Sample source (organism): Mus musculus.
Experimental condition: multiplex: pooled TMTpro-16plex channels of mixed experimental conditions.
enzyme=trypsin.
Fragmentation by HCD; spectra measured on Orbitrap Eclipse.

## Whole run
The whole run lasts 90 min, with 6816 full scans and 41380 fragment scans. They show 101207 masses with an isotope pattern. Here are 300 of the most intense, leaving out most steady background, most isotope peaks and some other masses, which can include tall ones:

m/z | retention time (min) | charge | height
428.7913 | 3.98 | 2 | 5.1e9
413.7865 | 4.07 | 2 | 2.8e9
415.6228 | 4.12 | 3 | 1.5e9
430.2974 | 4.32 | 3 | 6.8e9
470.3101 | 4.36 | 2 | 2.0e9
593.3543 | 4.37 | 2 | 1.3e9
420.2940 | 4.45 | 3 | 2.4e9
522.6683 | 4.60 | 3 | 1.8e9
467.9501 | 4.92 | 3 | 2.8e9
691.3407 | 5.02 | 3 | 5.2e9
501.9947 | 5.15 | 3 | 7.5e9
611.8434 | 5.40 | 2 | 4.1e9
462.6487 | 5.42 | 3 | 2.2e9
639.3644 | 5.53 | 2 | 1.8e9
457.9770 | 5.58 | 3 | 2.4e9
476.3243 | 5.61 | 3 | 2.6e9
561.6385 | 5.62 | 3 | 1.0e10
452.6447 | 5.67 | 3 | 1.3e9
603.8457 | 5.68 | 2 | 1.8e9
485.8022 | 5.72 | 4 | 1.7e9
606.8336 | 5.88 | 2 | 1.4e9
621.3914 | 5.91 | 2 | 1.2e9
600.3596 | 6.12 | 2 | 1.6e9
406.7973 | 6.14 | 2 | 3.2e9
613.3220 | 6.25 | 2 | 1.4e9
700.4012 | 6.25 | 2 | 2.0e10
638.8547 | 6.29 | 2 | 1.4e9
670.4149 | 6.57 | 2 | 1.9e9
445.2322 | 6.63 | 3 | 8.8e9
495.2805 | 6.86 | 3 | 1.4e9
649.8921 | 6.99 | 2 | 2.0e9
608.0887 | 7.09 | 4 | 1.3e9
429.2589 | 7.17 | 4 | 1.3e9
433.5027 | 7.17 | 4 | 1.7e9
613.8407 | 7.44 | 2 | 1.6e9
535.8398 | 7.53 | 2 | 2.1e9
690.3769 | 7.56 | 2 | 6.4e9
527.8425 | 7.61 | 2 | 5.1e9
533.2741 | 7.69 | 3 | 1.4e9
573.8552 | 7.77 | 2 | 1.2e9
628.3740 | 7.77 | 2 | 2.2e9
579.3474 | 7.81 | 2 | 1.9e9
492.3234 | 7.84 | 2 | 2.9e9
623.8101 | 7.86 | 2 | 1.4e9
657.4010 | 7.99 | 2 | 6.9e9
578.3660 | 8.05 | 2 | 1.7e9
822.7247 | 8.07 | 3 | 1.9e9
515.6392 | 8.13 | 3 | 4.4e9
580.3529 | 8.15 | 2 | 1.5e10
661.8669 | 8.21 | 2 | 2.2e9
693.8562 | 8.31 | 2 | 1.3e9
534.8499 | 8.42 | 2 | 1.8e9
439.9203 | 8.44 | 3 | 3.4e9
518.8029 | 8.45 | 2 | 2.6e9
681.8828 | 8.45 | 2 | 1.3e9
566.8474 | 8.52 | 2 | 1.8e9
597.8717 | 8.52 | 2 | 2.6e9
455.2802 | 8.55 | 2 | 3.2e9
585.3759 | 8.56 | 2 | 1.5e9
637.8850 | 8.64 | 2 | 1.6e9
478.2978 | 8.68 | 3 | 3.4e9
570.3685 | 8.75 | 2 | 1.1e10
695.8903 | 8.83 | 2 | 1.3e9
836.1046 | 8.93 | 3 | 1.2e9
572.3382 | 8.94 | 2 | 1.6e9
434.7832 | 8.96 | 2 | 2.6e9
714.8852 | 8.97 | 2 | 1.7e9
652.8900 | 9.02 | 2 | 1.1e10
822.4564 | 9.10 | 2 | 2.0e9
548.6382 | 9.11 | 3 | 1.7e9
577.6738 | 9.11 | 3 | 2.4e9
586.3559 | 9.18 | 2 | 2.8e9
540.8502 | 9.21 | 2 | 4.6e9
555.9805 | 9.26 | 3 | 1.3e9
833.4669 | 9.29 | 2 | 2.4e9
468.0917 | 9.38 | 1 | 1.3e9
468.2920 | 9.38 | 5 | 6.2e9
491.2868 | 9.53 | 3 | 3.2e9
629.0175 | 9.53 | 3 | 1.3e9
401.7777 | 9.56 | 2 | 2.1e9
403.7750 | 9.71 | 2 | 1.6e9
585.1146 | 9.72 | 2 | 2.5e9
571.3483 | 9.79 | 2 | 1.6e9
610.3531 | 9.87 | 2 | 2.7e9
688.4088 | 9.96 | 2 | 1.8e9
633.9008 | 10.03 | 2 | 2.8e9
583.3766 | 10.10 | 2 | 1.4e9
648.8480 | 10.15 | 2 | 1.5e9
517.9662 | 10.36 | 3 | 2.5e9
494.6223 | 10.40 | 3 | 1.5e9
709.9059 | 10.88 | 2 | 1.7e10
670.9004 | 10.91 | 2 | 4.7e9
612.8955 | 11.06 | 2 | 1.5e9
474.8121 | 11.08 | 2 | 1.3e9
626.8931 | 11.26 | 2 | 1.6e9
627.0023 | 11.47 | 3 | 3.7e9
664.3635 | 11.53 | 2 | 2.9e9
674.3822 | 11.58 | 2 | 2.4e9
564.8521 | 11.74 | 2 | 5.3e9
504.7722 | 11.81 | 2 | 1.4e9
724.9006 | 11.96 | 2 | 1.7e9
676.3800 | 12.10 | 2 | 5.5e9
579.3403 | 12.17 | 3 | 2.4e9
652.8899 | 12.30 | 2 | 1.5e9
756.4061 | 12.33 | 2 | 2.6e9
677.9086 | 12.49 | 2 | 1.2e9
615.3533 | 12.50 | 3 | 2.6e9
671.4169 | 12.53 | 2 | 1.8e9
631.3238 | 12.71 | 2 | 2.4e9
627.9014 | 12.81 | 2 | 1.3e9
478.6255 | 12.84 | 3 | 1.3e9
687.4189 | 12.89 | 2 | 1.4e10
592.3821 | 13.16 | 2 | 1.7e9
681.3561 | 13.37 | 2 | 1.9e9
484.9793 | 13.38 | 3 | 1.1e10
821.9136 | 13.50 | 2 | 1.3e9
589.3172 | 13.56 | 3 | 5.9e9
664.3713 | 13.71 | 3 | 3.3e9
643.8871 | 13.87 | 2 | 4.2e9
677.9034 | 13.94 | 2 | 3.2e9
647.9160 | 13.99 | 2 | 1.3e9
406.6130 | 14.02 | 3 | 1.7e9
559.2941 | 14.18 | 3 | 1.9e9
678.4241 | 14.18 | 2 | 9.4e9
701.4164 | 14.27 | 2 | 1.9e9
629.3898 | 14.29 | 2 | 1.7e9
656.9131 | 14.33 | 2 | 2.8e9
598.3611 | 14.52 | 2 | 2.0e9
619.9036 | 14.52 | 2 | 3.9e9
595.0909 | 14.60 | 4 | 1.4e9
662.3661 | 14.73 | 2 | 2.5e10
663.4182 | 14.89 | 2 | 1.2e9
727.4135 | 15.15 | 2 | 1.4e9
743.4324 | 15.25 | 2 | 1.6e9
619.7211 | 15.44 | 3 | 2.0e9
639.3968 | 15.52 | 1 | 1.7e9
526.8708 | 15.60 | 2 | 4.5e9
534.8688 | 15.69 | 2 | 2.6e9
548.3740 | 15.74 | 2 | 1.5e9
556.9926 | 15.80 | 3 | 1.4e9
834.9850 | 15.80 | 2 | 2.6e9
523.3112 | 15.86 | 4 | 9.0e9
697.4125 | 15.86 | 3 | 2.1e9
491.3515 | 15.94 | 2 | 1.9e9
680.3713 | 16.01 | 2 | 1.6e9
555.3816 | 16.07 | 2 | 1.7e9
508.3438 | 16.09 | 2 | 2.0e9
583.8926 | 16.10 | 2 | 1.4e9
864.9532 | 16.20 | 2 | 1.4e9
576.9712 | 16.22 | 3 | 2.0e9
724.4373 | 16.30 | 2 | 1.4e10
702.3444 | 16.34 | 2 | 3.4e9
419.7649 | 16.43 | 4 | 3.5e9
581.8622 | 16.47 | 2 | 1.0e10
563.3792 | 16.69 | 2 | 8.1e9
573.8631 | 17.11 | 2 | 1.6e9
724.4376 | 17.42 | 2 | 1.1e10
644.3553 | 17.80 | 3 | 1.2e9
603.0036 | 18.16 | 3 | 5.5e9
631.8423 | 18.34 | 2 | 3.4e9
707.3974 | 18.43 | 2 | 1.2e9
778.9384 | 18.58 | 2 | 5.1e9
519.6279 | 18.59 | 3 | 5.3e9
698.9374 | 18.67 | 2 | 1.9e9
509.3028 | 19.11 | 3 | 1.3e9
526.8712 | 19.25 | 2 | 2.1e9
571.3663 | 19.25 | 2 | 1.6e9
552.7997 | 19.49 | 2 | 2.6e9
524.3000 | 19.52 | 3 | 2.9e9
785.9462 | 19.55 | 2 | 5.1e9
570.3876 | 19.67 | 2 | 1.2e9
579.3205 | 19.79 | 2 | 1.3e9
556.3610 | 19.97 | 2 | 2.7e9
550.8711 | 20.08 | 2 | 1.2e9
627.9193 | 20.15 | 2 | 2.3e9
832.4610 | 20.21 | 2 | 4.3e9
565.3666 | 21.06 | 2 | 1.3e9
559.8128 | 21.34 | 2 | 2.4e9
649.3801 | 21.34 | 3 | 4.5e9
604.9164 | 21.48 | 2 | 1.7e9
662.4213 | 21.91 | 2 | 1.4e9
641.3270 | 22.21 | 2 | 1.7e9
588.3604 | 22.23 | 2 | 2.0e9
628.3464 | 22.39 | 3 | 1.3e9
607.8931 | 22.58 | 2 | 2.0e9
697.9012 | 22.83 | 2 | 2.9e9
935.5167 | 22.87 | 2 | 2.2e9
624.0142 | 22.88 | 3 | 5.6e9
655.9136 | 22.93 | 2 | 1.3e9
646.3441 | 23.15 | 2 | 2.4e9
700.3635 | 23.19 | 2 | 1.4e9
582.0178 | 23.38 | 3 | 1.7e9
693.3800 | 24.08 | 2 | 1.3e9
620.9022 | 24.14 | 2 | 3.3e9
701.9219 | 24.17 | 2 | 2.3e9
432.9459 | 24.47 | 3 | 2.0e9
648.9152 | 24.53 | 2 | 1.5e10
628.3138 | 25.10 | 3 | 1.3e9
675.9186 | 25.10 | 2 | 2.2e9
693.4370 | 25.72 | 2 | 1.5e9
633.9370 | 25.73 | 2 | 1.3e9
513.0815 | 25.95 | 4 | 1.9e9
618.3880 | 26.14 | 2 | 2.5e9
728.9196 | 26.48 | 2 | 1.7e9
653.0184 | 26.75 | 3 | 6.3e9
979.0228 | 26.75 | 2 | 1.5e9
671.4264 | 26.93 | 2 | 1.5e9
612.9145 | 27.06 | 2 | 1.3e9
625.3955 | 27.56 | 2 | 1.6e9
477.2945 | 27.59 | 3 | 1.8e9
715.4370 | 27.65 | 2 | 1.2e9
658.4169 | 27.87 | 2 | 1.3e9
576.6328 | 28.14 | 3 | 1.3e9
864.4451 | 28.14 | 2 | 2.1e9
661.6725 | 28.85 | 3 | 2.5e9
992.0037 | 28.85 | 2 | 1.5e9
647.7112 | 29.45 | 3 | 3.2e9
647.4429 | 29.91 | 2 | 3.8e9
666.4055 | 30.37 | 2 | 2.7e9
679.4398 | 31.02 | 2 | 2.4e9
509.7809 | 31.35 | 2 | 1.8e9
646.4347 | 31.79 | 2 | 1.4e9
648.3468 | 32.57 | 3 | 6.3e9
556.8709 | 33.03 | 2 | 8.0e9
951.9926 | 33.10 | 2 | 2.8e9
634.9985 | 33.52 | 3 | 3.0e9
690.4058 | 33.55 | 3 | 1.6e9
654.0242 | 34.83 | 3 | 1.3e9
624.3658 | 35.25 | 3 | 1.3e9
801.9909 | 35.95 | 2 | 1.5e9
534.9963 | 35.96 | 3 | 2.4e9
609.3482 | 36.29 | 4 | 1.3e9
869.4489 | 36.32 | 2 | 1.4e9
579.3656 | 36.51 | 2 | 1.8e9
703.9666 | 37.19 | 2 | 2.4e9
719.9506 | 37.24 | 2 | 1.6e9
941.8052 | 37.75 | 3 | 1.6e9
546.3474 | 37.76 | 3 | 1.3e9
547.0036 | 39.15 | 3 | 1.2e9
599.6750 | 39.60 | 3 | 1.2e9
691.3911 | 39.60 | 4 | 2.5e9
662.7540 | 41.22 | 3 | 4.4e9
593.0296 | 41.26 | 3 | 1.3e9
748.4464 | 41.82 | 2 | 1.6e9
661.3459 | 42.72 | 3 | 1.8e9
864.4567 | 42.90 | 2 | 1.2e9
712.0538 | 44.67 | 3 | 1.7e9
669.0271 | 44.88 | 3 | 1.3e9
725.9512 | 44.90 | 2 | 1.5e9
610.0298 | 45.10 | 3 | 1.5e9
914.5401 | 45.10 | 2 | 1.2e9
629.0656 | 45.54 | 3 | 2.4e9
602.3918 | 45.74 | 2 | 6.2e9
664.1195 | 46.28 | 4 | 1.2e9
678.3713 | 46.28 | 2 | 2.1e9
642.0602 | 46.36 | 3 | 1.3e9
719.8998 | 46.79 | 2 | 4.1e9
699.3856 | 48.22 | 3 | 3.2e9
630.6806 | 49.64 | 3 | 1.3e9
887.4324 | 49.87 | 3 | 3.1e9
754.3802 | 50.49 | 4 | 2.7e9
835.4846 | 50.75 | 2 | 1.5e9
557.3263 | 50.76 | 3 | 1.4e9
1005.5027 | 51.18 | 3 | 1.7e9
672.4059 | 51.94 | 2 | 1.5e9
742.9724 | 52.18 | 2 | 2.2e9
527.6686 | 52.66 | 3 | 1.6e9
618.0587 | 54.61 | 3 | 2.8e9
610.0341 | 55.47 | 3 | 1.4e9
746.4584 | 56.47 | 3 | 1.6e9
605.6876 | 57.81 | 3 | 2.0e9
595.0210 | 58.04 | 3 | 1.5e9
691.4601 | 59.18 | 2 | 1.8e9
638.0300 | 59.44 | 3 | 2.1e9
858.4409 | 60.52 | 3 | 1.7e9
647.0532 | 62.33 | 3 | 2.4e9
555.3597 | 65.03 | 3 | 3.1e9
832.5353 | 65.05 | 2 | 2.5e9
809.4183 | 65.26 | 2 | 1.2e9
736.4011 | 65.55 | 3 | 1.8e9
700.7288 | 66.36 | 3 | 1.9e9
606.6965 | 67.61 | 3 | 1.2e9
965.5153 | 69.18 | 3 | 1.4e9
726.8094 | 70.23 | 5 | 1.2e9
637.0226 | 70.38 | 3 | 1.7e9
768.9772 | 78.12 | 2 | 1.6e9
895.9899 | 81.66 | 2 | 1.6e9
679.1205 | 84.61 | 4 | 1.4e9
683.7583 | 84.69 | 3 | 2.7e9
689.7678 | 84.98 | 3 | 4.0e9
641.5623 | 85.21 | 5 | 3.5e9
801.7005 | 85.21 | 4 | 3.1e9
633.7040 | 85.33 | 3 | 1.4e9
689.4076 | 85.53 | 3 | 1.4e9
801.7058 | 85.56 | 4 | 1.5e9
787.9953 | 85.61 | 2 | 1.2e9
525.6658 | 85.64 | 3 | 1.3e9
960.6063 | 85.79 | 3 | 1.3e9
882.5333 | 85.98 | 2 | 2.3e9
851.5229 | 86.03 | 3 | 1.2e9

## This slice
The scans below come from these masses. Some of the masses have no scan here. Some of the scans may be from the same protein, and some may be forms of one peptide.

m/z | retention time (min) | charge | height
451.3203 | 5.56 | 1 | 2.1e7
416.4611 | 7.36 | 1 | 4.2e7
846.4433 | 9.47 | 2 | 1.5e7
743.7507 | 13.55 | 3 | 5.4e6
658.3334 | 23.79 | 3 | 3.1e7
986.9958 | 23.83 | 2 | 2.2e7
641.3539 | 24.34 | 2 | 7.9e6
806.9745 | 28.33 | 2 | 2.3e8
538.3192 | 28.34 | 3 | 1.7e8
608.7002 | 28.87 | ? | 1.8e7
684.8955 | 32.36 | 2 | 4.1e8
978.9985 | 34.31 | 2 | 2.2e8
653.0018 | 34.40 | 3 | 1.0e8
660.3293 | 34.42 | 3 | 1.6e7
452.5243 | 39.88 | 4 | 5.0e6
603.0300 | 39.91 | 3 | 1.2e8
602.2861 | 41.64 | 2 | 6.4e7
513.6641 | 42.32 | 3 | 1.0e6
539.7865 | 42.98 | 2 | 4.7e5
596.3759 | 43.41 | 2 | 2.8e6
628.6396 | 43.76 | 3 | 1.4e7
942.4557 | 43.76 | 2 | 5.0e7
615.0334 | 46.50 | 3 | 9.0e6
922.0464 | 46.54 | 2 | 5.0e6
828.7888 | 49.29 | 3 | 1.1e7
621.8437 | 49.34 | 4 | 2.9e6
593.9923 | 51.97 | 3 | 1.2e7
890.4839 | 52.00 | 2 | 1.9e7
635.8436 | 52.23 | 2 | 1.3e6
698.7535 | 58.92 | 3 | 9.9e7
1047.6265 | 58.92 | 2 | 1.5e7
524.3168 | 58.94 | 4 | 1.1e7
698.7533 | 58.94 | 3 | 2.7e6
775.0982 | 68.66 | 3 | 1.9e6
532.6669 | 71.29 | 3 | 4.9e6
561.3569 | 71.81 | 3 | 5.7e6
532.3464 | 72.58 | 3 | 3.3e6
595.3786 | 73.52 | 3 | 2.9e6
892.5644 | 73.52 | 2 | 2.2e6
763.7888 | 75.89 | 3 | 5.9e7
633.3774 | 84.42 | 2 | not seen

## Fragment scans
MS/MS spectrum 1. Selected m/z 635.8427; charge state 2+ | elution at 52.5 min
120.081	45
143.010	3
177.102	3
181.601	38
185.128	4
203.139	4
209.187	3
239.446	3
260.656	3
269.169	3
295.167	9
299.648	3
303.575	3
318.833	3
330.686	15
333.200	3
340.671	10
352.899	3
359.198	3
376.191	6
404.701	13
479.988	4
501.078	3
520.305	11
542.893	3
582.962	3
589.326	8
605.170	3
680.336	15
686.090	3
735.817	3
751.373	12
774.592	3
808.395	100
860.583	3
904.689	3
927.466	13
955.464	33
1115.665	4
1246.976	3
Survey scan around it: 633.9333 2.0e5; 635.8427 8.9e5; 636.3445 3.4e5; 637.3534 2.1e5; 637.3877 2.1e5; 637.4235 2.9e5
Identified fragments: 203.14 y2 +AL | 520.31 b3 +[TMTpro]-GSA | 680.34 b4 +C[Carbamidomethyl] | 751.37 b5 +A | 808.40 b6 +G | 955.46 b7 +F | 185.13 y2-H2O | 927.47 a7 | 120.08 imm F
Possible peptides:
- [TMTpro]-GSAC[Carbamidomethyl]AGFLAL (99%)
Source protein: ADP-dependent glucokinase (Adpgk, Q8VDL4)

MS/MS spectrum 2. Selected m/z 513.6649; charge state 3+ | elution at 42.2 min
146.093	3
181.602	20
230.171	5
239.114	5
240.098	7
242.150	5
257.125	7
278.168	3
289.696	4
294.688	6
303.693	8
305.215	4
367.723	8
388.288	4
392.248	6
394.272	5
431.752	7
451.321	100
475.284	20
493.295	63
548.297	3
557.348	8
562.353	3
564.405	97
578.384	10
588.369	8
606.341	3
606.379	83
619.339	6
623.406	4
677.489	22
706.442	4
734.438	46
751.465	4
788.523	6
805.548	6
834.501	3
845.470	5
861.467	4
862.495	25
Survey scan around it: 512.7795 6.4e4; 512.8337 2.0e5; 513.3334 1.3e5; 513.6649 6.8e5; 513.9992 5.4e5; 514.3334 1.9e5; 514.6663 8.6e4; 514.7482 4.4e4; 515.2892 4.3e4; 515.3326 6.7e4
Identified fragments: 451.32 y1 +K[TMTpro] | 564.41 y2 +L | 677.49 y3 +L | 805.55 y4 +Q | 392.25 b1 +[TMTpro]-S | 493.30 b2 +T | 606.38 b3 +L | 734.44 b4 +Q | 862.50 b5 +Q | 788.52 y4-NH3 | 475.28 b2-H2O | 588.37 b3-H2O | 845.47 b5-NH3 | 578.38 a3 | 706.44 a4 | 834.50 a5 | 242.15 int(LQ) | 257.13 int(QQ) | 305.22 whole tag
Possible peptides:
- [TMTpro]-STLQQLLK[TMTpro] (99%)
Source protein: Condensin complex subunit 1 (Ncapd2, Q8K2Z4)

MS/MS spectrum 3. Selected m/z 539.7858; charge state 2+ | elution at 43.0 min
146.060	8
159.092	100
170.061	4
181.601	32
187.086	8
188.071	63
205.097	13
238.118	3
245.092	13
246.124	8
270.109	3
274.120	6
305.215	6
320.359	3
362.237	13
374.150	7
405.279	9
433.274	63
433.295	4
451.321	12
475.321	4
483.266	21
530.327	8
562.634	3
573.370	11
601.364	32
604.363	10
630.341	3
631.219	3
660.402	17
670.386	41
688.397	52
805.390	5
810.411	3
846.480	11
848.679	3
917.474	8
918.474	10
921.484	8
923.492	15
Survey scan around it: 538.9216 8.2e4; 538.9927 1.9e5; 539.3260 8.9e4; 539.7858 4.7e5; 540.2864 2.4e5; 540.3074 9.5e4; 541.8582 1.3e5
Identified fragments: 205.10 y1 +W | 362.24 b1 +[TMTpro]-G | 433.27 b2 +A | 530.33 b3 +P | 601.36 b4 +A | 688.40 b5 +S | 187.09 y1-H2O | 670.39 b5-H2O | 405.28 a2 | 573.37 a4 | 660.40 a5 | 246.12 int(SW-CO) | 274.12 int(SW) | 159.09 imm W | 305.22 whole tag
Possible peptides:
- [TMTpro]-GAPASWW (99%)
Source protein: Acyl-CoA (8-3)-desaturase (Fads1, Q920L1)

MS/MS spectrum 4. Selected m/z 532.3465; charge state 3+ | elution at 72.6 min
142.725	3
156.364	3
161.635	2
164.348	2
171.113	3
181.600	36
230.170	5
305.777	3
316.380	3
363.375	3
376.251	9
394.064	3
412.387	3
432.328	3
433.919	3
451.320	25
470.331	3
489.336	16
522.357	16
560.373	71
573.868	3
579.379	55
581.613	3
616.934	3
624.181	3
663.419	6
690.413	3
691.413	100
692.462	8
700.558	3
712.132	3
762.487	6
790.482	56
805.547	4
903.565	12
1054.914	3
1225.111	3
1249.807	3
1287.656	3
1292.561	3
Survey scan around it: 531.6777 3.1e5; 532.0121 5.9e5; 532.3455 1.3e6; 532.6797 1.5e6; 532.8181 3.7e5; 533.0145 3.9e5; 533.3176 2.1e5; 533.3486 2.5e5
Identified fragments: 451.32 y1 +K[TMTpro] | 522.36 y2 +A | 579.38 y3 +G | 692.46 y4 +L | 805.55 y5 +L | 376.25 b1 +[TMTpro]-A | 489.34 b2 +L | 560.37 b3 +A | 691.41 b4 +M | 790.48 b5 +V | 903.57 b6 +L | 663.42 a4 | 762.49 a5 | 171.11 int(LG)
Possible peptides:
- [TMTpro]-ALAMVLLGAK[TMTpro] (70%)
- [TMTpro]-ALAMVILGAK[TMTpro] (30%)
Source protein: R86 (Serpinb9b, Q9DAV6)

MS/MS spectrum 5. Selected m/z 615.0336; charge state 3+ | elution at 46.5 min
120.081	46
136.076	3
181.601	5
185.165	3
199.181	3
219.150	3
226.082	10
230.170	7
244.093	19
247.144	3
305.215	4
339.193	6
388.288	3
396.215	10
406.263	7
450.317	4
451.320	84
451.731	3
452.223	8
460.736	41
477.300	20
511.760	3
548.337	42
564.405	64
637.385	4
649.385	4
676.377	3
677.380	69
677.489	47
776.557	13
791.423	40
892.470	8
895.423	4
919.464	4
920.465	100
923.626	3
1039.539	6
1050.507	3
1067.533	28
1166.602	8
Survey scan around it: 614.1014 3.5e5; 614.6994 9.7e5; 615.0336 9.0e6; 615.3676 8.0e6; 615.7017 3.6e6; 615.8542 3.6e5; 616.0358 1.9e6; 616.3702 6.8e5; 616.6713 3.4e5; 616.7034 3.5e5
Identified fragments: 451.32 y1 +K[TMTpro] | 564.41 y2 +L | 677.49 y3 +L | 776.56 y4 +V | 923.63 y5 +F | 406.26 b1 +[TMTpro]-T | 477.30 b2 +A | 548.34 b3 +A | 677.38 b4 +E | 791.42 b5 +N | 920.47 b6 +E | 1067.53 b7 +F | 1166.60 b8 +V | 1050.51 b7-NH3 | 649.39 a4 | 892.47 a6 | 1039.54 a7 | 219.15 int(FV-CO) | 226.08 int(EN-H2O) | 244.09 int(EN) | 247.14 int(FV) | 120.08 imm F | 305.22 whole tag
Possible peptides:
- [TMTpro]-TAAENEFVLLK[TMTpro] (99%)
Source protein: Keratin, type II cytoskeletal 74 (Krt74, Q6IFZ9) (or a close relative), a common contaminant

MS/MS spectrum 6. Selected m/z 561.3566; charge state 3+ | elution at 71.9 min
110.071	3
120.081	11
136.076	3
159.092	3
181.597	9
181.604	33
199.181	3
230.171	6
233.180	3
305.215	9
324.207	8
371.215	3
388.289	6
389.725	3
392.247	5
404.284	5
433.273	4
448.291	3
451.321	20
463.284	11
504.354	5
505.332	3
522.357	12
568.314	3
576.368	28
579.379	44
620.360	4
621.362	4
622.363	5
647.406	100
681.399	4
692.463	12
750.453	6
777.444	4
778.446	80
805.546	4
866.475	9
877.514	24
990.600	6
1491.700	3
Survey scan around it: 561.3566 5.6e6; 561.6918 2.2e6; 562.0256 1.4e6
Identified fragments: 451.32 y1 +K[TMTpro] | 522.36 y2 +A | 579.38 y3 +G | 692.46 y4 +L | 805.55 y5 +L | 392.25 b1 +[TMTpro]-S | 463.28 b2 +A | 576.37 b3 +L | 647.41 b4 +A | 778.45 b5 +M | 877.51 b6 +V | 990.60 b7 +L | 505.33 y2-NH3 | 750.45 a5 | 305.22 whole tag
Possible peptides:
- [TMTpro]-SALAMVLLGAK[TMTpro] (70%)
- [TMTpro]-SALAMVILGAK[TMTpro] (30%)
Source protein: R86 (Serpinb9b, Q9DAV6)

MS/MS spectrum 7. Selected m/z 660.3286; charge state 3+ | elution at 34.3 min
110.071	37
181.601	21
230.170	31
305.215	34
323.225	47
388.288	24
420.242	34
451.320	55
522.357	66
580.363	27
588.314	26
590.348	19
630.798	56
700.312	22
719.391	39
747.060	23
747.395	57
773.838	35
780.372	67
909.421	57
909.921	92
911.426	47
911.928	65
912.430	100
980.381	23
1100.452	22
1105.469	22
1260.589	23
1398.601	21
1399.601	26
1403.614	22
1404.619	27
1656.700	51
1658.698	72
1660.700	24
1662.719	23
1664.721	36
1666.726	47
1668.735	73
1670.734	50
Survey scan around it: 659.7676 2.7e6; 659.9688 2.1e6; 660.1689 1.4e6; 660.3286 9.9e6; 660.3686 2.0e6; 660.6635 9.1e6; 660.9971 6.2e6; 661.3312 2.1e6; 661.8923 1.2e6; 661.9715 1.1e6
Identified fragments: 451.32 y1 +K[TMTpro] | 580.36 y2 +E | 1260.59 y7 | 630.80 y7^2 | 780.37 y10^2 +GIE | 420.24 b1 +[TMTpro]-D | 590.35 b3 +GI | 719.39 b4 +E | 305.22 whole tag
Possible peptides:
- [TMTpro]-DGIEPMWEDEK[TMTpro] + a sodium ion in place of a proton (+21.982 Da) (site open) (90%)
Source protein: Eukaryotic translation initiation factor 4E (Eif4e, P63073)

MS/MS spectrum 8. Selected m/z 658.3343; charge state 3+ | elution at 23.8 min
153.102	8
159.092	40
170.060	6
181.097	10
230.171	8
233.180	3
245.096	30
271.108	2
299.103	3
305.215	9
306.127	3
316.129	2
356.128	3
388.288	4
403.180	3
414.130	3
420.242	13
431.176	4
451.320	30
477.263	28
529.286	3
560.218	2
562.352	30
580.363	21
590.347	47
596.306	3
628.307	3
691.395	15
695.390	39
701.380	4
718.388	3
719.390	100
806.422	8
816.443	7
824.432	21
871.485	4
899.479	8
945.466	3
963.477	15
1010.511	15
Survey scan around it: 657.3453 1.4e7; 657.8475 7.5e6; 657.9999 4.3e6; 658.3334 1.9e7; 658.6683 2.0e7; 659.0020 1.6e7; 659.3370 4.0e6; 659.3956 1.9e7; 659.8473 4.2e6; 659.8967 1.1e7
Compared with scan 7, the neutral mass is about 5.98 Da lighter. Recurring here: scan 7's b1, b3, b4, y1 and y2.
Identified fragments: 451.32 y1 +K[TMTpro] | 580.36 y2 +E | 695.39 y3 +D | 824.43 y4 +E | 1010.51 y5 +W | 420.24 b1 +[TMTpro]-D | 477.26 b2 +G | 590.35 b3 +I | 719.39 b4 +E | 816.44 b5 +P | 963.48 b6 +M[Oxidation] | 806.42 y4-H2O | 701.38 b4-H2O | 899.48 b6-CH4SO | 945.47 b6-H2O | 562.35 a3 | 691.40 a4 | 245.10 int(PM[Oxidation]) | 316.13 int(WE) | 431.18 int(PM[Oxidation]W) | 560.22 int(EPM[Oxidation]W) | 159.09 imm W | 305.22 whole tag
Possible peptides:
- [TMTpro]-DGIEPM[Oxidation]WEDEK[TMTpro] (99%)
Source protein: Eukaryotic translation initiation factor 4E (Eif4e, P63073)

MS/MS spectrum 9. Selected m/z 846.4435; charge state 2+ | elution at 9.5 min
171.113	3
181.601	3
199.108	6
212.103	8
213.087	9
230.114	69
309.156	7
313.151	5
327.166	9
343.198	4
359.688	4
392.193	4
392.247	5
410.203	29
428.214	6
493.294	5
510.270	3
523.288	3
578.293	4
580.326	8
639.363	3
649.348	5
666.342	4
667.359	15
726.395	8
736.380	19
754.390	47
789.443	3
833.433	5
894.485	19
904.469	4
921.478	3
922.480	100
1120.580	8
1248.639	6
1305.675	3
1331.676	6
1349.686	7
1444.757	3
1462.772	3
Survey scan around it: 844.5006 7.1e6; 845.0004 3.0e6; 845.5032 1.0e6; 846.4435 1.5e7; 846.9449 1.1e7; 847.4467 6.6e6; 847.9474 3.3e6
Identified fragments: 230.11 y2 +PN | 343.20 y3 +L | 392.25 b1 +[TMTpro]-S | 493.29 b2 +T | 580.33 b3 +S | 667.36 b4 +S | 754.39 b5 +S | 922.48 b7 +PA | 1120.58 b9 +PT | 1248.64 b10 +Q | 1349.69 b11 +T | 1462.77 b12 +L | 212.10 y2-H2O | 213.09 y2-NH3 | 649.35 b4-H2O | 736.38 b5-H2O | 833.43 b6-H2O | 904.47 b7-H2O | 1331.68 b11-H2O | 1444.76 b12-H2O | 639.36 a4 | 726.40 a5 | 894.49 a7 | 171.11 int(PT-CO) | 199.11 int(PT) | 309.16 int(PTQ-H2O) | 327.17 int(PTQ) | 428.21 int(PTQT)
Possible peptides:
- [TMTpro]-STSSSPAPTQTLPN (99%)
Source protein: Treacle protein (Tcof1, O08784)

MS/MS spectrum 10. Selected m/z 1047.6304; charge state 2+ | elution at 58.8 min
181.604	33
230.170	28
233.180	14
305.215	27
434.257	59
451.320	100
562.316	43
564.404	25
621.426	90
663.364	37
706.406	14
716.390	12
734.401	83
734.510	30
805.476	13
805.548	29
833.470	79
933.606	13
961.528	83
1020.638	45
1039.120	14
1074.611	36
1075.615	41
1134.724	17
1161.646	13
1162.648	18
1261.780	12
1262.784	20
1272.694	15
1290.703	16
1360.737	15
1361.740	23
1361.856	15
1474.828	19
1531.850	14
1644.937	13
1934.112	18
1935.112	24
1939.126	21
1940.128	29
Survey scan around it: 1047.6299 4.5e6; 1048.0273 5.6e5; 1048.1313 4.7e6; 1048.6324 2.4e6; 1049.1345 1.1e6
Identified fragments: 451.32 y1 +K[TMTpro] | 564.40 y2 +L | 621.43 y3 +G | 734.51 y4 +L | 805.55 y5 +A | 933.61 y6 +Q | 1020.64 y7 +S | 1261.78 y9 +QI | 434.26 b1 +[TMTpro]-E | 562.32 b2 +Q | 663.36 b3 +T | 734.40 b4 +A | 833.47 b5 +V | 961.53 b6 +Q | 1074.61 b7 +I | 1161.65 b8 +S | 1360.74 b10 +QA | 716.39 b4-H2O | 706.41 a4 | 805.48 a5 | 1039.12 parent-NH3^2 | 305.22 whole tag | 1075.62 b7 iso1 | 1162.65 b8 iso1 | 1361.74 b10 iso1
Possible peptides:
- [TMTpro]-EQTAVQISQALGLK[TMTpro] (99%)
Source protein: R86 (Serpinb9b, Q9DAV6)

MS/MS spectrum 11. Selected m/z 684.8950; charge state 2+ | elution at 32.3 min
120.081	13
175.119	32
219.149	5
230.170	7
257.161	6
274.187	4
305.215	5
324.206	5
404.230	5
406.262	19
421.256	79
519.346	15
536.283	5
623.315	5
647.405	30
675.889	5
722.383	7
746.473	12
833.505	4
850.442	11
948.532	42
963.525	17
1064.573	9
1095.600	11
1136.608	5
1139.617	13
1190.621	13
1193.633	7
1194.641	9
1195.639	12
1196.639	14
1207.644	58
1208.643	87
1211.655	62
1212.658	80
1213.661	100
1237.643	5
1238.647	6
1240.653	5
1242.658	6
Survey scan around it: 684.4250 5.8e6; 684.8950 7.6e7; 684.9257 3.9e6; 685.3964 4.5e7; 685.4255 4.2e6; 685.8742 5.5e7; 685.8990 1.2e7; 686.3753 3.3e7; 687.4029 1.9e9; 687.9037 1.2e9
Identified fragments: 175.12 y1 +R | 274.19 y2 +V | 421.26 y3 +F | 536.28 y4 +D | 623.32 y5 +S | 722.38 y6 +V | 850.44 y7 +Q | 963.53 y8 +I | 406.26 b1 +[TMTpro]-T | 519.35 b2 +I | 647.41 b3 +Q | 746.47 b4 +V | 833.51 b5 +S | 948.53 b6 +D | 1095.60 b7 +F | 257.16 y2-NH3 | 404.23 y3-NH3 | 675.89 parent-H2O^2 | 120.08 imm F | 305.22 whole tag
Possible peptides:
- [TMTpro]-TIQVSDFVR (99%)
Source protein: Peptidyl-prolyl cis-trans isomerase FKBP9 (Fkbp9, Q9Z247)

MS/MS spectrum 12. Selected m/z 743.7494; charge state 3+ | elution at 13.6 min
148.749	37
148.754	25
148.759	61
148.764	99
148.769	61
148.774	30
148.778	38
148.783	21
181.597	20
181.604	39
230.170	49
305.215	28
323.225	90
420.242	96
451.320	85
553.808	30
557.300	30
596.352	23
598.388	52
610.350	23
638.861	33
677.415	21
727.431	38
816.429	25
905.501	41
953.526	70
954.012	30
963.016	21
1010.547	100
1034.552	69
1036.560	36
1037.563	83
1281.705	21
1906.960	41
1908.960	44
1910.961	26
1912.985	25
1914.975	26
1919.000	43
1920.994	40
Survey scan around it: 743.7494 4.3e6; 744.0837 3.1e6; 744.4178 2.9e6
Identified fragments: 451.32 y1 +K[TMTpro] | 598.39 y2 +F | 727.43 y3 +E | 816.43 b10^2 | 1010.55 y6-H2O | 305.22 whole tag
Possible peptides:
- [TMTpro]-NGDGK[TMTpro]VTAEEFK[TMTpro] and a sodium ion in place of a proton (+21.982 Da), position not fixed by the fragments (40%)
- none of these (60%)
Source protein: Peptidyl-prolyl cis-trans isomerase FKBP9 (Fkbp9, Q9Z247), if the peptide is right

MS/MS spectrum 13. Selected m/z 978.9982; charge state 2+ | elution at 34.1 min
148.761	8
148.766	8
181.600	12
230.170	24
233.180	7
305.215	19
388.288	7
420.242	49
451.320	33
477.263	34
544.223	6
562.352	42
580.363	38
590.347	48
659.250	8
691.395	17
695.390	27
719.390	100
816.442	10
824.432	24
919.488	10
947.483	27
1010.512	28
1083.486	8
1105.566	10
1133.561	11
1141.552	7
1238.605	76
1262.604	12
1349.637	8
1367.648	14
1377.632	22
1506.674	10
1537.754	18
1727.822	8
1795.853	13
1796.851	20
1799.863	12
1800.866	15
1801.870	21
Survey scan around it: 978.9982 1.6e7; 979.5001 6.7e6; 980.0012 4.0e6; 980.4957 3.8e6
Compared with scan 8, the neutral mass is about 16.00 Da lighter. Shared peaks include scan 8's b3, b4, b5, y1, y2, y3, y4 and y5. Shifted by that mass: scan 8's b6 to 947.48.
Identified fragments: 451.32 y1 +K[TMTpro] | 580.36 y2 +E | 695.39 y3 +D | 824.43 y4 +E | 1010.51 y5 +W | 1141.55 y6 +M | 1238.61 y7 +P | 1367.65 y8 +E | 1537.75 y10 +GI | 420.24 b1 +[TMTpro]-D | 477.26 b2 +G | 590.35 b3 +I | 719.39 b4 +E | 816.44 b5 +P | 947.48 b6 +M | 1133.56 b7 +W | 1262.60 b8 +E | 1377.63 b9 +D | 1506.67 b10 +E | 1349.64 y8-H2O | 562.35 a3 | 691.40 a4 | 919.49 a6 | 1105.57 a7 | 544.22 int(EPMW) | 659.25 int(PMWED) | 305.22 whole tag
Possible peptides:
- [TMTpro]-DGIEPMWEDEK[TMTpro] (99%)
Source protein: Eukaryotic translation initiation factor 4E (Eif4e, P63073)

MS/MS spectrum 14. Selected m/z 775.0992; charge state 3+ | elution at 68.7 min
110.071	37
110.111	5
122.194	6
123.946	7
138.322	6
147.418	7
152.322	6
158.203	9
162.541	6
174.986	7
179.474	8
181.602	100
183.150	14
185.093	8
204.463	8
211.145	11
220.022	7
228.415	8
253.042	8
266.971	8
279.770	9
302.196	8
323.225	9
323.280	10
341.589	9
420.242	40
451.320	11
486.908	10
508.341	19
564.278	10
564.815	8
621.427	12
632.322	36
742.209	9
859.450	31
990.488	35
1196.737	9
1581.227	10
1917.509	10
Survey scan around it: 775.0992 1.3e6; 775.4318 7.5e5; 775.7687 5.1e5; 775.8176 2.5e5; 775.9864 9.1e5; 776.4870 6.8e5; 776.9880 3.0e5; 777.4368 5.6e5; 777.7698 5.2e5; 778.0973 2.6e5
Identified fragments: 451.32 y1 +K[TMTpro] | 508.34 y2 +G | 621.43 y3 +L | 1196.74 y8 | 420.24 b1 +[TMTpro]-D | 632.32 b3 +PD | 859.45 b5 +IN | 990.49 b6 +M | 564.28 b7^2 +H | 183.15 int(PL-CO) | 211.15 int(PL) | 110.07 imm H
Possible peptides:
- [TMTpro]-DPDINMHPLFFALGK[TMTpro] (99%)
Source protein: Acyl-CoA (8-3)-desaturase (Fads1, Q920L1)

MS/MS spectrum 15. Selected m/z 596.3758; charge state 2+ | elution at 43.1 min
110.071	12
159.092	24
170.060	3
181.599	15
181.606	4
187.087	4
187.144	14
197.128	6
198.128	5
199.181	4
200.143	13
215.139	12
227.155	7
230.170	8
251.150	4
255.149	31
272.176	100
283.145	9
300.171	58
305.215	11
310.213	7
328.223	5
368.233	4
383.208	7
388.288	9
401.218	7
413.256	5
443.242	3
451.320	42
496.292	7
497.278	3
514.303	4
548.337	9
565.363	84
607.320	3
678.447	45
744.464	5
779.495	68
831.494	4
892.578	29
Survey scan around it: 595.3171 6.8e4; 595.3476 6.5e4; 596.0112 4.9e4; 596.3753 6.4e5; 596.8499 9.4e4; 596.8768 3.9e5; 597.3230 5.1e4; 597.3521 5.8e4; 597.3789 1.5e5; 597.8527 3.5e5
Identified fragments: 451.32 y1 +K[TMTpro] | 565.36 y2 +N | 678.45 y3 +L | 779.50 y4 +T | 892.58 y5 +I | 300.17 b2 +WL | 413.26 b3 +I | 514.30 b4 +T | 548.34 y2-NH3 | 496.29 b4-H2O | 272.18 a2 | 187.14 int(IT-CO) | 197.13 int(IT-H2O) | 215.14 int(IT) | 310.21 int(LIT-H2O) | 328.22 int(LIT) | 159.09 imm W | 305.22 whole tag
Possible peptides:
- WLITLNK[TMTpro] (99%)
Source protein: Eukaryotic translation initiation factor 4E (Eif4e, P63073)

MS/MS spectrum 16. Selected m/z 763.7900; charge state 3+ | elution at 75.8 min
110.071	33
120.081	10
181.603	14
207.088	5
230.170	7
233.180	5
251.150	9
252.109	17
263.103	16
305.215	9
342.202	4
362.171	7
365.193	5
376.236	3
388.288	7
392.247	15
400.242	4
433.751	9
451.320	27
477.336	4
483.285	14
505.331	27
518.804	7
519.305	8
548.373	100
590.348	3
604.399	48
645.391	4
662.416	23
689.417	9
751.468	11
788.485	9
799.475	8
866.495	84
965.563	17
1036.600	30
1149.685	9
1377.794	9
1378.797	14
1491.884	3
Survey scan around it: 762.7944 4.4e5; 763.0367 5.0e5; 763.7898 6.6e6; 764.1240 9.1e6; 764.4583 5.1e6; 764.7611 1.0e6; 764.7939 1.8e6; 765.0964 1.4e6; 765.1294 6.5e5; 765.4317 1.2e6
Identified fragments: 451.32 y1 +K[TMTpro] | 548.37 y2 +P | 662.42 y3 +N | 799.48 y4 +H | 400.24 y4^2 | 392.25 b1 +[TMTpro]-S | 505.33 b2 +L | 604.40 b3 +V | 751.47 b4 +F | 866.50 b5 +D | 965.56 b6 +V | 1036.60 b7 +A | 1149.69 b8 +L | 1377.79 b10 +LD | 645.39 y3-NH3 | 477.34 a2 | 251.15 int(LH) | 252.11 int(HN) | 263.10 int(FD) | 342.20 int(LLD) | 362.17 int(VFD) | 365.19 int(LHN) | 110.07 imm H | 120.08 imm F | 305.22 whole tag | 1378.80 b10 iso1
Possible peptides:
- [TMTpro]-SLVFDVALLDLHNPK[TMTpro] (99%)
Source protein: Peptidyl-prolyl cis-trans isomerase FKBP9 (Fkbp9, Q9Z247)

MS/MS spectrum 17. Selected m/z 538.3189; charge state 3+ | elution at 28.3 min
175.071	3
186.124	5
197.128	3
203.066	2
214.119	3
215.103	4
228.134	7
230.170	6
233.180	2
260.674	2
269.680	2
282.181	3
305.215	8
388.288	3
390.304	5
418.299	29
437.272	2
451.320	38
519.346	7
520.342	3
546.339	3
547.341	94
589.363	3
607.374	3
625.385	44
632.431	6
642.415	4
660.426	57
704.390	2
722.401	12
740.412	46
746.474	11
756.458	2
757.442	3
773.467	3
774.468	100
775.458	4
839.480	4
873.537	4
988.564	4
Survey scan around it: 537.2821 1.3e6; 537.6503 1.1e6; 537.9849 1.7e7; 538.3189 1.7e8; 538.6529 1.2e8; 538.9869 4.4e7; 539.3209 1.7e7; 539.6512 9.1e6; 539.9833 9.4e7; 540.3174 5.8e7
Identified fragments: 451.32 y1 +K[TMTpro] | 839.48 y5 | 418.30 b1 +[TMTpro]-L | 547.34 b2 +E | 660.43 b3 +I | 774.47 b4 +N | 642.42 b3-H2O | 756.46 b4-H2O | 757.44 b4-NH3 | 390.30 a1 | 519.35 a2 | 632.43 a3 | 746.47 a4 | 228.13 int(IN) | 305.22 whole tag
Possible peptides:
- [TMTpro]-LEINGETTK[TMTpro] (98%)
Source protein: Membrane-associated guanylate kinase, WW and PDZ domain-containing protein 1 (Magi1, Q6RHR9)

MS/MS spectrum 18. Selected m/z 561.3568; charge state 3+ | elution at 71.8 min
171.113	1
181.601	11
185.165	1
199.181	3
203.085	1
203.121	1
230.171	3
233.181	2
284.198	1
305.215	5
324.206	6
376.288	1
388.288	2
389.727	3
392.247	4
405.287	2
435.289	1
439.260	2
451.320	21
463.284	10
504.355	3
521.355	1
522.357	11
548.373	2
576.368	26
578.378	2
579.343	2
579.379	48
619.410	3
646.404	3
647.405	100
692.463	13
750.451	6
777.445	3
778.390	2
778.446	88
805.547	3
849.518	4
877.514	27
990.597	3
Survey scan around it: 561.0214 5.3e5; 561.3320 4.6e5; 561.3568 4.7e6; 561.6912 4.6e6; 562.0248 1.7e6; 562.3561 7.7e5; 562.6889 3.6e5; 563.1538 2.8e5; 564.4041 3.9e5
Identified fragments: 451.32 y1 +K[TMTpro] | 522.36 y2 +A | 579.38 y3 +G | 692.46 y4 +L | 805.55 y5 +L | 392.25 b1 +[TMTpro]-S | 463.28 b2 +A | 576.37 b3 +L | 647.41 b4 +A | 778.45 b5 +M | 877.51 b6 +V | 990.60 b7 +L | 435.29 a2 | 548.37 a3 | 619.41 a4 | 750.45 a5 | 849.52 a6 | 171.11 int(LG) | 203.09 int(AM) | 284.20 int(LLG) | 305.22 whole tag
Possible peptides:
- [TMTpro]-SALAMVLLGAK[TMTpro] (70%)
- [TMTpro]-SALAMVILGAK[TMTpro] (30%)
Source protein: R86 (Serpinb9b, Q9DAV6)

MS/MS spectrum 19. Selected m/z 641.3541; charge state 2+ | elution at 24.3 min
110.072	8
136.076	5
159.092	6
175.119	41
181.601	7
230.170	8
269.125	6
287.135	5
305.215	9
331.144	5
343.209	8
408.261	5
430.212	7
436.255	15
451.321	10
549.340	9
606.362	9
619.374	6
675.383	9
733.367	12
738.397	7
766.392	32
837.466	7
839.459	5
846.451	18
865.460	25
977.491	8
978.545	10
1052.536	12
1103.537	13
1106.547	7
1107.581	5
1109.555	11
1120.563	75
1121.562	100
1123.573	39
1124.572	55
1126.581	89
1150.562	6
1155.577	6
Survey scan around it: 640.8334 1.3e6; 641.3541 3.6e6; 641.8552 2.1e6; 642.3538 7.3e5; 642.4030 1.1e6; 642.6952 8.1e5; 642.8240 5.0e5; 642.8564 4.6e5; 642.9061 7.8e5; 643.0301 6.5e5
Identified fragments: 175.12 y1 +R | 733.37 y6 | 846.45 y7 +L | 436.26 b1 +[TMTpro]-M | 549.34 b2 +L | 606.36 b3 +G | 766.39 b4 +C[Carbamidomethyl] | 865.46 b5 +V | 978.55 b6 +I | 1107.58 b7 +E | 287.14 y2-NH3 | 408.26 a1 | 738.40 a4 | 837.47 a5 | 331.14 int(LGC[Carbamidomethyl]) | 430.21 int(LGC[Carbamidomethyl]V) | 305.22 whole tag
Possible peptides:
- [TMTpro]-MLGC[Carbamidomethyl]VIER (99%)
Source protein: Large ribosomal subunit protein mL39 (Mrpl39, Q9JKF7)

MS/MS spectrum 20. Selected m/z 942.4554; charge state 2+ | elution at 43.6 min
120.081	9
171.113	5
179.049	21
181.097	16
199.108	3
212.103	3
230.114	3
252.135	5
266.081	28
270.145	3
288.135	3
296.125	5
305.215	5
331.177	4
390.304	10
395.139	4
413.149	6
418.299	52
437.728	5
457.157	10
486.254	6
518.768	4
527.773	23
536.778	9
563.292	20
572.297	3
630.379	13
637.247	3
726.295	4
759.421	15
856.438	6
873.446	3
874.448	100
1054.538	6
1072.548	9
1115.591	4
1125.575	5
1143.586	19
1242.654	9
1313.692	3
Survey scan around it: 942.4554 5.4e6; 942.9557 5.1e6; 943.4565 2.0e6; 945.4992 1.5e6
Identified fragments: 179.05 y1 +C[Carbamidomethyl] | 266.08 y2 +S | 413.15 y3 +F | 418.30 b1 +[TMTpro]-L | 630.38 b3 +PD | 759.42 b4 +E | 874.45 b5 +D | 1072.55 b7 +PT | 1143.59 b8 +A | 1242.65 b9 +V | 1313.69 b10 +A | 395.14 y3-H2O | 856.44 b5-H2O | 1054.54 b7-H2O | 1125.58 b8-H2O | 390.30 a1 | 1115.59 a8 | 171.11 int(AV) | 181.10 int(PT-H2O) | 199.11 int(PT) | 212.10 int(AGT-H2O) | 230.11 int(AGT) | 252.14 int(PTA-H2O) | 270.15 int(PTA) | 457.16 int(PDED) | 120.08 imm F | 305.22 whole tag
Possible peptides:
- [TMTpro]-LPDEDPTAVAGTFSC[Carbamidomethyl] (99%)
Source protein: Coatomer subunit gamma-2 (Copg2, Q9QXK3)

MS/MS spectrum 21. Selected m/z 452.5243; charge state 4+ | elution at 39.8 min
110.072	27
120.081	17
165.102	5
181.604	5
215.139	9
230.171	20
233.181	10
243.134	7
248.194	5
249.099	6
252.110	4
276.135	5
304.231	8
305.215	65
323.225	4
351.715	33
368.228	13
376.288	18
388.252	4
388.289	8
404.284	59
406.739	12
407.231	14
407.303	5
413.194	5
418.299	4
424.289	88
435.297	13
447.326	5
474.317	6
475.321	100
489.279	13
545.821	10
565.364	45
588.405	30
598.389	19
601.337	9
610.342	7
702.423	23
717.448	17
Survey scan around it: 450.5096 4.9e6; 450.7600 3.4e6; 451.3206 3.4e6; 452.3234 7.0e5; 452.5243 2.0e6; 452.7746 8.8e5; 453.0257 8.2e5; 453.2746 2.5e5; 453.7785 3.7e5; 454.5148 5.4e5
Identified fragments: 565.36 y2 +NK[TMTpro] | 702.42 y3 +H | 351.72 y3^2 | 489.28 y5^2 +FQ | 545.82 y6^2 +I | 610.34 y7^2 +E | 407.23 y7^3 | 404.28 b1 +[TMTpro]-V | 475.32 b2 +A | 588.41 b3 +L | 717.45 b4 +E | 601.34 y7-H2O^2 | 376.29 a1 | 447.33 a2 | 215.14 int(LE-CO) | 243.13 int(LE) | 252.11 int(HN) | 276.14 int(FQ) | 413.19 int(FQH) | 110.07 imm H | 120.08 imm F | 305.22 whole tag
Possible peptides:
- [TMTpro]-VALEIFQHNK[TMTpro] (99%)
Source protein: Large ribosomal subunit protein mL39 (Mrpl39, Q9JKF7)

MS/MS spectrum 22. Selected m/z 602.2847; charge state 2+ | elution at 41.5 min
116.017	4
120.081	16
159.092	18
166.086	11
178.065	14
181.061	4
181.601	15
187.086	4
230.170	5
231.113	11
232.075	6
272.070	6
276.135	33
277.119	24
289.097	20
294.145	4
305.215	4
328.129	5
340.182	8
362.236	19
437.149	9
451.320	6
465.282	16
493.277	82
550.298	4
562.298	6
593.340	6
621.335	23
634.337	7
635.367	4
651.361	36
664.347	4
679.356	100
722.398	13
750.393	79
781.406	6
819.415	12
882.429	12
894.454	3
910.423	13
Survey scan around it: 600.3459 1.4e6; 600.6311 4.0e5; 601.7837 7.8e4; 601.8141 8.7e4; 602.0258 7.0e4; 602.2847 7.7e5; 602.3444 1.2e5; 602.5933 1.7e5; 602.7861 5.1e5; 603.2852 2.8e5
Identified fragments: 166.09 y1 +F | 294.15 y2 +Q | 362.24 b1 +[TMTpro]-G | 493.28 b2 +M | 679.36 b3 +W | 750.39 b4 +A | 910.42 b5 +C[Carbamidomethyl] | 276.14 y2-H2O | 277.12 y2-NH3 | 437.15 y3-NH3 | 465.28 a2 | 651.36 a3 | 722.40 a4 | 882.43 a5 | 232.08 int(AC[Carbamidomethyl]) | 289.10 int(C[Carbamidomethyl]Q) | 120.08 imm F | 159.09 imm W | 305.22 whole tag
Possible peptides:
- [TMTpro]-GMWAC[Carbamidomethyl]QF (99%)
Source protein: R86 (Serpinb9b, Q9DAV6)

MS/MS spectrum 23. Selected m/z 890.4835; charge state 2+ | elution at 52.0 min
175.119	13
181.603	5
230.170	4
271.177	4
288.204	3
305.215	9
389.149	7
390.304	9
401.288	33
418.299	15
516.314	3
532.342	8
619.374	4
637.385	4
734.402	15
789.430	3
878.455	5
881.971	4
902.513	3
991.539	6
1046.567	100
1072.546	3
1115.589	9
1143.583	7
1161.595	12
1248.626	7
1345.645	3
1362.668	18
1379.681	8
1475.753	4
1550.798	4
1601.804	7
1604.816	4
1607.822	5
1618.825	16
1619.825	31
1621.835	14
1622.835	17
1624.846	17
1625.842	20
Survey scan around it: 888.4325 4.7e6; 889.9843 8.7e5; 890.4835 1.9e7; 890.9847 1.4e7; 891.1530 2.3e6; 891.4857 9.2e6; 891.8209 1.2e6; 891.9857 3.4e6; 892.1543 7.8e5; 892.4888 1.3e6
Identified fragments: 175.12 y1 +R | 288.20 y2 +L | 516.31 y4 +EV | 1161.60 y10 | 1248.63 y11 +S | 1362.67 y12 +N | 418.30 b1 +[TMTpro]-L | 532.34 b2 +N | 619.37 b3 +S | 271.18 y2-NH3 | 1143.58 y10-H2O | 1345.65 y12-NH3 | 390.30 a1 | 881.97 parent-NH3^2 | 305.22 whole tag
Possible peptides:
- [TMTpro]-LNSSIWDGSEVLR (99%)
Source protein: Protein PAT1 homolog 1 (Patl1, Q3TC46)

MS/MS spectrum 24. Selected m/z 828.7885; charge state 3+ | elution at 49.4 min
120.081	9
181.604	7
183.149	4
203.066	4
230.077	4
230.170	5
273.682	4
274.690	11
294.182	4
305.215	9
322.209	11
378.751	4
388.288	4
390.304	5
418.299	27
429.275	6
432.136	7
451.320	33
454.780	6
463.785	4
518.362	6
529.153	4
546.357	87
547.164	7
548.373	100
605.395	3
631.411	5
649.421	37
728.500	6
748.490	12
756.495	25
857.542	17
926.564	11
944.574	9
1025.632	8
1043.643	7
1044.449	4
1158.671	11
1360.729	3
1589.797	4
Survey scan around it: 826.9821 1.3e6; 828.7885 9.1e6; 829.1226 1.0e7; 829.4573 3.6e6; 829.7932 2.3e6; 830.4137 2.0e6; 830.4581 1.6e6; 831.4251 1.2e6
Identified fragments: 451.32 y1 +K[TMTpro] | 548.37 y2 +P | 274.69 y2^2 | 649.42 y3 +T | 748.49 y4 +V | 418.30 b1 +[TMTpro]-L | 546.36 b2 +Q | 756.50 b4 +PL | 857.54 b5 +T | 944.57 b6 +S | 1043.64 b7 +V | 1158.67 b8 +D | 1360.73 b10 +SD | 1589.80 b12 +ND | 631.41 y3-H2O | 926.56 b6-H2O | 1025.63 b7-H2O | 390.30 a1 | 518.36 a2 | 728.50 a4 | 203.07 int(DS) | 230.08 int(DN) | 432.14 int(DSDN) | 120.08 imm F | 305.22 whole tag
Possible peptides:
- [TMTpro]-LQPLTSVDSDNDFVTPK[TMTpro] (99%)
Source protein: Condensin complex subunit 1 (Ncapd2, Q8K2Z4)

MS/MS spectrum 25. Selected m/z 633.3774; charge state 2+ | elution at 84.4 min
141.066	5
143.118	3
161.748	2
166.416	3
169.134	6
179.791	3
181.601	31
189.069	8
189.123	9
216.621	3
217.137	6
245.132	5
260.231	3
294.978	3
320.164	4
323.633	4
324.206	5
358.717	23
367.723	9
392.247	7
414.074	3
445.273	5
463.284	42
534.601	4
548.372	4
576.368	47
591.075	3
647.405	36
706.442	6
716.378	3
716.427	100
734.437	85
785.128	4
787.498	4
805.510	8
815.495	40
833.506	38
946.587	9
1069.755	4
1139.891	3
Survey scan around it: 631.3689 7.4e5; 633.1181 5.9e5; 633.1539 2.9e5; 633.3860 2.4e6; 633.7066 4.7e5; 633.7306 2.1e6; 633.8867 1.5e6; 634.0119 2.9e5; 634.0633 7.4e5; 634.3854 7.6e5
Identified fragments: nothing assigned
Possible peptides: unassigned

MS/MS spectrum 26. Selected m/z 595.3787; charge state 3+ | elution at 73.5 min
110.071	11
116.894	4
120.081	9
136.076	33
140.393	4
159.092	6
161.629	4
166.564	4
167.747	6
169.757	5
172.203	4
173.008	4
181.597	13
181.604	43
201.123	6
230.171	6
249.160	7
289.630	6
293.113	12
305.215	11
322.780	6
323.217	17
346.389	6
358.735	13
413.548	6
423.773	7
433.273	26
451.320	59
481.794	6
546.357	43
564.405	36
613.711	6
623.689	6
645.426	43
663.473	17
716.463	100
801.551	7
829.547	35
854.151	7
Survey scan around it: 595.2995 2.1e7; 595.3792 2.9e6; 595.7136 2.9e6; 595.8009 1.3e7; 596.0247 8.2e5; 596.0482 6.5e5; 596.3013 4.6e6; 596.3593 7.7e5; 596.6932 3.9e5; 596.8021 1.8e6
Identified fragments: 451.32 y1 +K[TMTpro] | 564.41 y2 +L | 663.47 y3 +V | 433.27 b1 +[TMTpro]-Q | 546.36 b2 +L | 645.43 b3 +V | 716.46 b4 +A | 829.55 b5 +I | 801.55 a5 | 293.11 int(YE) | 136.08 imm Y | 305.22 whole tag
Possible peptides:
- [TMTpro]-QLVAIYEVLK[TMTpro] (99%)
Source protein: DnaJ homolog subfamily C member 1 (Dnajc1, Q61712)

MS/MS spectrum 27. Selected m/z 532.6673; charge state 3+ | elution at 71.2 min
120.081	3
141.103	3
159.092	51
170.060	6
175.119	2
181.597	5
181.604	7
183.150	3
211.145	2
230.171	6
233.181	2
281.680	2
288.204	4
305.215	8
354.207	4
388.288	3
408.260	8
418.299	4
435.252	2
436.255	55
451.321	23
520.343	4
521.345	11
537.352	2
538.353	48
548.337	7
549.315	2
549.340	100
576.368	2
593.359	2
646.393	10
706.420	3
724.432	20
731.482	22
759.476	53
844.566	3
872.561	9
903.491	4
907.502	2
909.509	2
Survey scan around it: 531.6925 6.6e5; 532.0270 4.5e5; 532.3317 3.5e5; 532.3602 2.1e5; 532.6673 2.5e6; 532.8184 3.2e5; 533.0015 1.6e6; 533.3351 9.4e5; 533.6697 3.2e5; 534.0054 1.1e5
Identified fragments: 451.32 y1 +K[TMTpro] | 538.35 y2 +S | 724.43 y3 +W | 436.26 b1 +[TMTpro]-M | 549.34 b2 +L | 646.39 b3 +P | 759.48 b4 +L | 872.56 b5 +I | 520.34 y2-H2O | 706.42 y3-H2O | 354.21 y3-NH3^2 | 408.26 a1 | 521.35 a2 | 731.48 a4 | 844.57 a5 | 183.15 int(LP-CO) | 211.15 int(LP) | 159.09 imm W | 305.22 whole tag
Possible peptides:
- [TMTpro]-MLPLIWSK[TMTpro] (99%)
Source protein: Condensin complex subunit 1 (Ncapd2, Q8K2Z4)

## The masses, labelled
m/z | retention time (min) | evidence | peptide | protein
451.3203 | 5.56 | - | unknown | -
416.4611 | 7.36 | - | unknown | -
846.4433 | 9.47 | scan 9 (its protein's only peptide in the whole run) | [TMTpro]-STSSSPAPTQTLPN | Tcof1 (rests on one peptide)
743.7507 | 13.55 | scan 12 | [TMTpro]-NGDGK[TMTpro]VTAEEFK[TMTpro] and a sodium ion in place of a proton (+21.982 Da), position not fixed by the fragments (only a guess) | Fkbp9, if the peptide is right
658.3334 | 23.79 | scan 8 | [TMTpro]-DGIEPM[Oxidation]WEDEK[TMTpro] | Eif4e
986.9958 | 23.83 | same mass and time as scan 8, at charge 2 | [TMTpro]-DGIEPM[Oxidation]WEDEK[TMTpro] | Eif4e
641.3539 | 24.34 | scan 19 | [TMTpro]-MLGC[Carbamidomethyl]VIER | Mrpl39
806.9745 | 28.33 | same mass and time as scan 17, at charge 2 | [TMTpro]-LEINGETTK[TMTpro] | Magi1
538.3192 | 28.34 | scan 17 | [TMTpro]-LEINGETTK[TMTpro] | Magi1
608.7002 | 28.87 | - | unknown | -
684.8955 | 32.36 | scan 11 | [TMTpro]-TIQVSDFVR | Fkbp9
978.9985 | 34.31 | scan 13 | [TMTpro]-DGIEPMWEDEK[TMTpro] | Eif4e
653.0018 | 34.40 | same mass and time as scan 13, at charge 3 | [TMTpro]-DGIEPMWEDEK[TMTpro] | Eif4e
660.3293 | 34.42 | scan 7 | [TMTpro]-DGIEPMWEDEK[TMTpro] plus a sodium ion in place of a proton (+21.982 Da), site not determined | Eif4e
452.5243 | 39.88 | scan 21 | [TMTpro]-VALEIFQHNK[TMTpro] | Mrpl39
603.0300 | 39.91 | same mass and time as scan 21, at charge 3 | [TMTpro]-VALEIFQHNK[TMTpro] | Mrpl39
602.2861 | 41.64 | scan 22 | [TMTpro]-GMWAC[Carbamidomethyl]QF | Serpinb9b
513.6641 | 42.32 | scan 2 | [TMTpro]-STLQQLLK[TMTpro] | Ncapd2
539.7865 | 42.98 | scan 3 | [TMTpro]-GAPASWW | Fads1
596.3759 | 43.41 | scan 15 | WLITLNK[TMTpro] | Eif4e
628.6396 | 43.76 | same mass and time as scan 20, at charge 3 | [TMTpro]-LPDEDPTAVAGTFSC[Carbamidomethyl] | Copg2
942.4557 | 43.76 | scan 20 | [TMTpro]-LPDEDPTAVAGTFSC[Carbamidomethyl] | Copg2
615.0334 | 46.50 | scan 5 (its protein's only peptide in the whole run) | [TMTpro]-TAAENEFVLLK[TMTpro] | Krt74 (or a close relative), a contaminant (rests on one peptide)
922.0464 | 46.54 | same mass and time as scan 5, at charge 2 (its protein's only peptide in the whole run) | [TMTpro]-TAAENEFVLLK[TMTpro] | Krt74 (or a close relative), a contaminant (rests on one peptide)
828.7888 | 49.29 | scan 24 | [TMTpro]-LQPLTSVDSDNDFVTPK[TMTpro] | Ncapd2
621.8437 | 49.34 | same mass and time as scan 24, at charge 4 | [TMTpro]-LQPLTSVDSDNDFVTPK[TMTpro] | Ncapd2
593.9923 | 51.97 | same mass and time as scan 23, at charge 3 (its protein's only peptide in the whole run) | [TMTpro]-LNSSIWDGSEVLR | Patl1 (rests on one peptide)
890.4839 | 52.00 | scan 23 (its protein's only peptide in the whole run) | [TMTpro]-LNSSIWDGSEVLR | Patl1 (rests on one peptide)
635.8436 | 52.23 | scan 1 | [TMTpro]-GSAC[Carbamidomethyl]AGFLAL | Adpgk
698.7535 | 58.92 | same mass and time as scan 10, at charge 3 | [TMTpro]-EQTAVQISQALGLK[TMTpro] | Serpinb9b
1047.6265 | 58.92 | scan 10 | [TMTpro]-EQTAVQISQALGLK[TMTpro] | Serpinb9b
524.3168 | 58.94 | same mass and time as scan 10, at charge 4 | [TMTpro]-EQTAVQISQALGLK[TMTpro] | Serpinb9b
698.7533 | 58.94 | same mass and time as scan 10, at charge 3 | [TMTpro]-EQTAVQISQALGLK[TMTpro] | Serpinb9b
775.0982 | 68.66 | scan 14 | [TMTpro]-DPDINMHPLFFALGK[TMTpro] | Fads1
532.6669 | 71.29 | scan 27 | [TMTpro]-MLPLIWSK[TMTpro] | Ncapd2
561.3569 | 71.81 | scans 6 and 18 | [TMTpro]-SALAMVLLGAK[TMTpro] (I or L uncertain) | Serpinb9b
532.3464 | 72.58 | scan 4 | [TMTpro]-ALAMVLLGAK[TMTpro] (I or L uncertain) | Serpinb9b
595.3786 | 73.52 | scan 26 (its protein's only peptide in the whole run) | [TMTpro]-QLVAIYEVLK[TMTpro] | Dnajc1 (rests on one peptide)
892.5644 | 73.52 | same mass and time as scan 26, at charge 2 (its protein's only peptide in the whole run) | [TMTpro]-QLVAIYEVLK[TMTpro] | Dnajc1 (rests on one peptide)
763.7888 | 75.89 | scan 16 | [TMTpro]-SLVFDVALLDLHNPK[TMTpro] | Fkbp9
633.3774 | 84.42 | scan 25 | unknown | -

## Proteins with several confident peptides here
- Scans 2, 24 and 27: 3 peptides of Condensin complex subunit 1 (Ncapd2, Q8K2Z4). These scans cover residues 488-495, 668-675 and 1315-1331 of its 1392 residues.
- Scans 3 and 14: 2 peptides of Acyl-CoA (8-3)-desaturase (Fads1, Q920L1). These scans cover residues 209-215 and 232-246 of its 447 residues.
- Scans 4, 6, 10, 18 and 22: 4 peptides of R86 (Serpinb9b, Q9DAV6). These scans cover residues 37-61 and 169-175 of its 377 residues.
- Scans 7, 8, 13 and 15: 2 peptides of Eukaryotic translation initiation factor 4E (Eif4e, P63073). These scans cover residues 96-106 and 113-119 of its 217 residues.
- Scans 11 and 16: 2 peptides of Peptidyl-prolyl cis-trans isomerase FKBP9 (Fkbp9, Q9Z247). These scans cover residues 162-170 and 243-257 of its 570 residues. Scan 12 may belong here too.
- Scans 19 and 21: 2 peptides of Large ribosomal subunit protein mL39 (Mrpl39, Q9JKF7). These scans cover residues 146-153 and 222-231 of its 336 residues.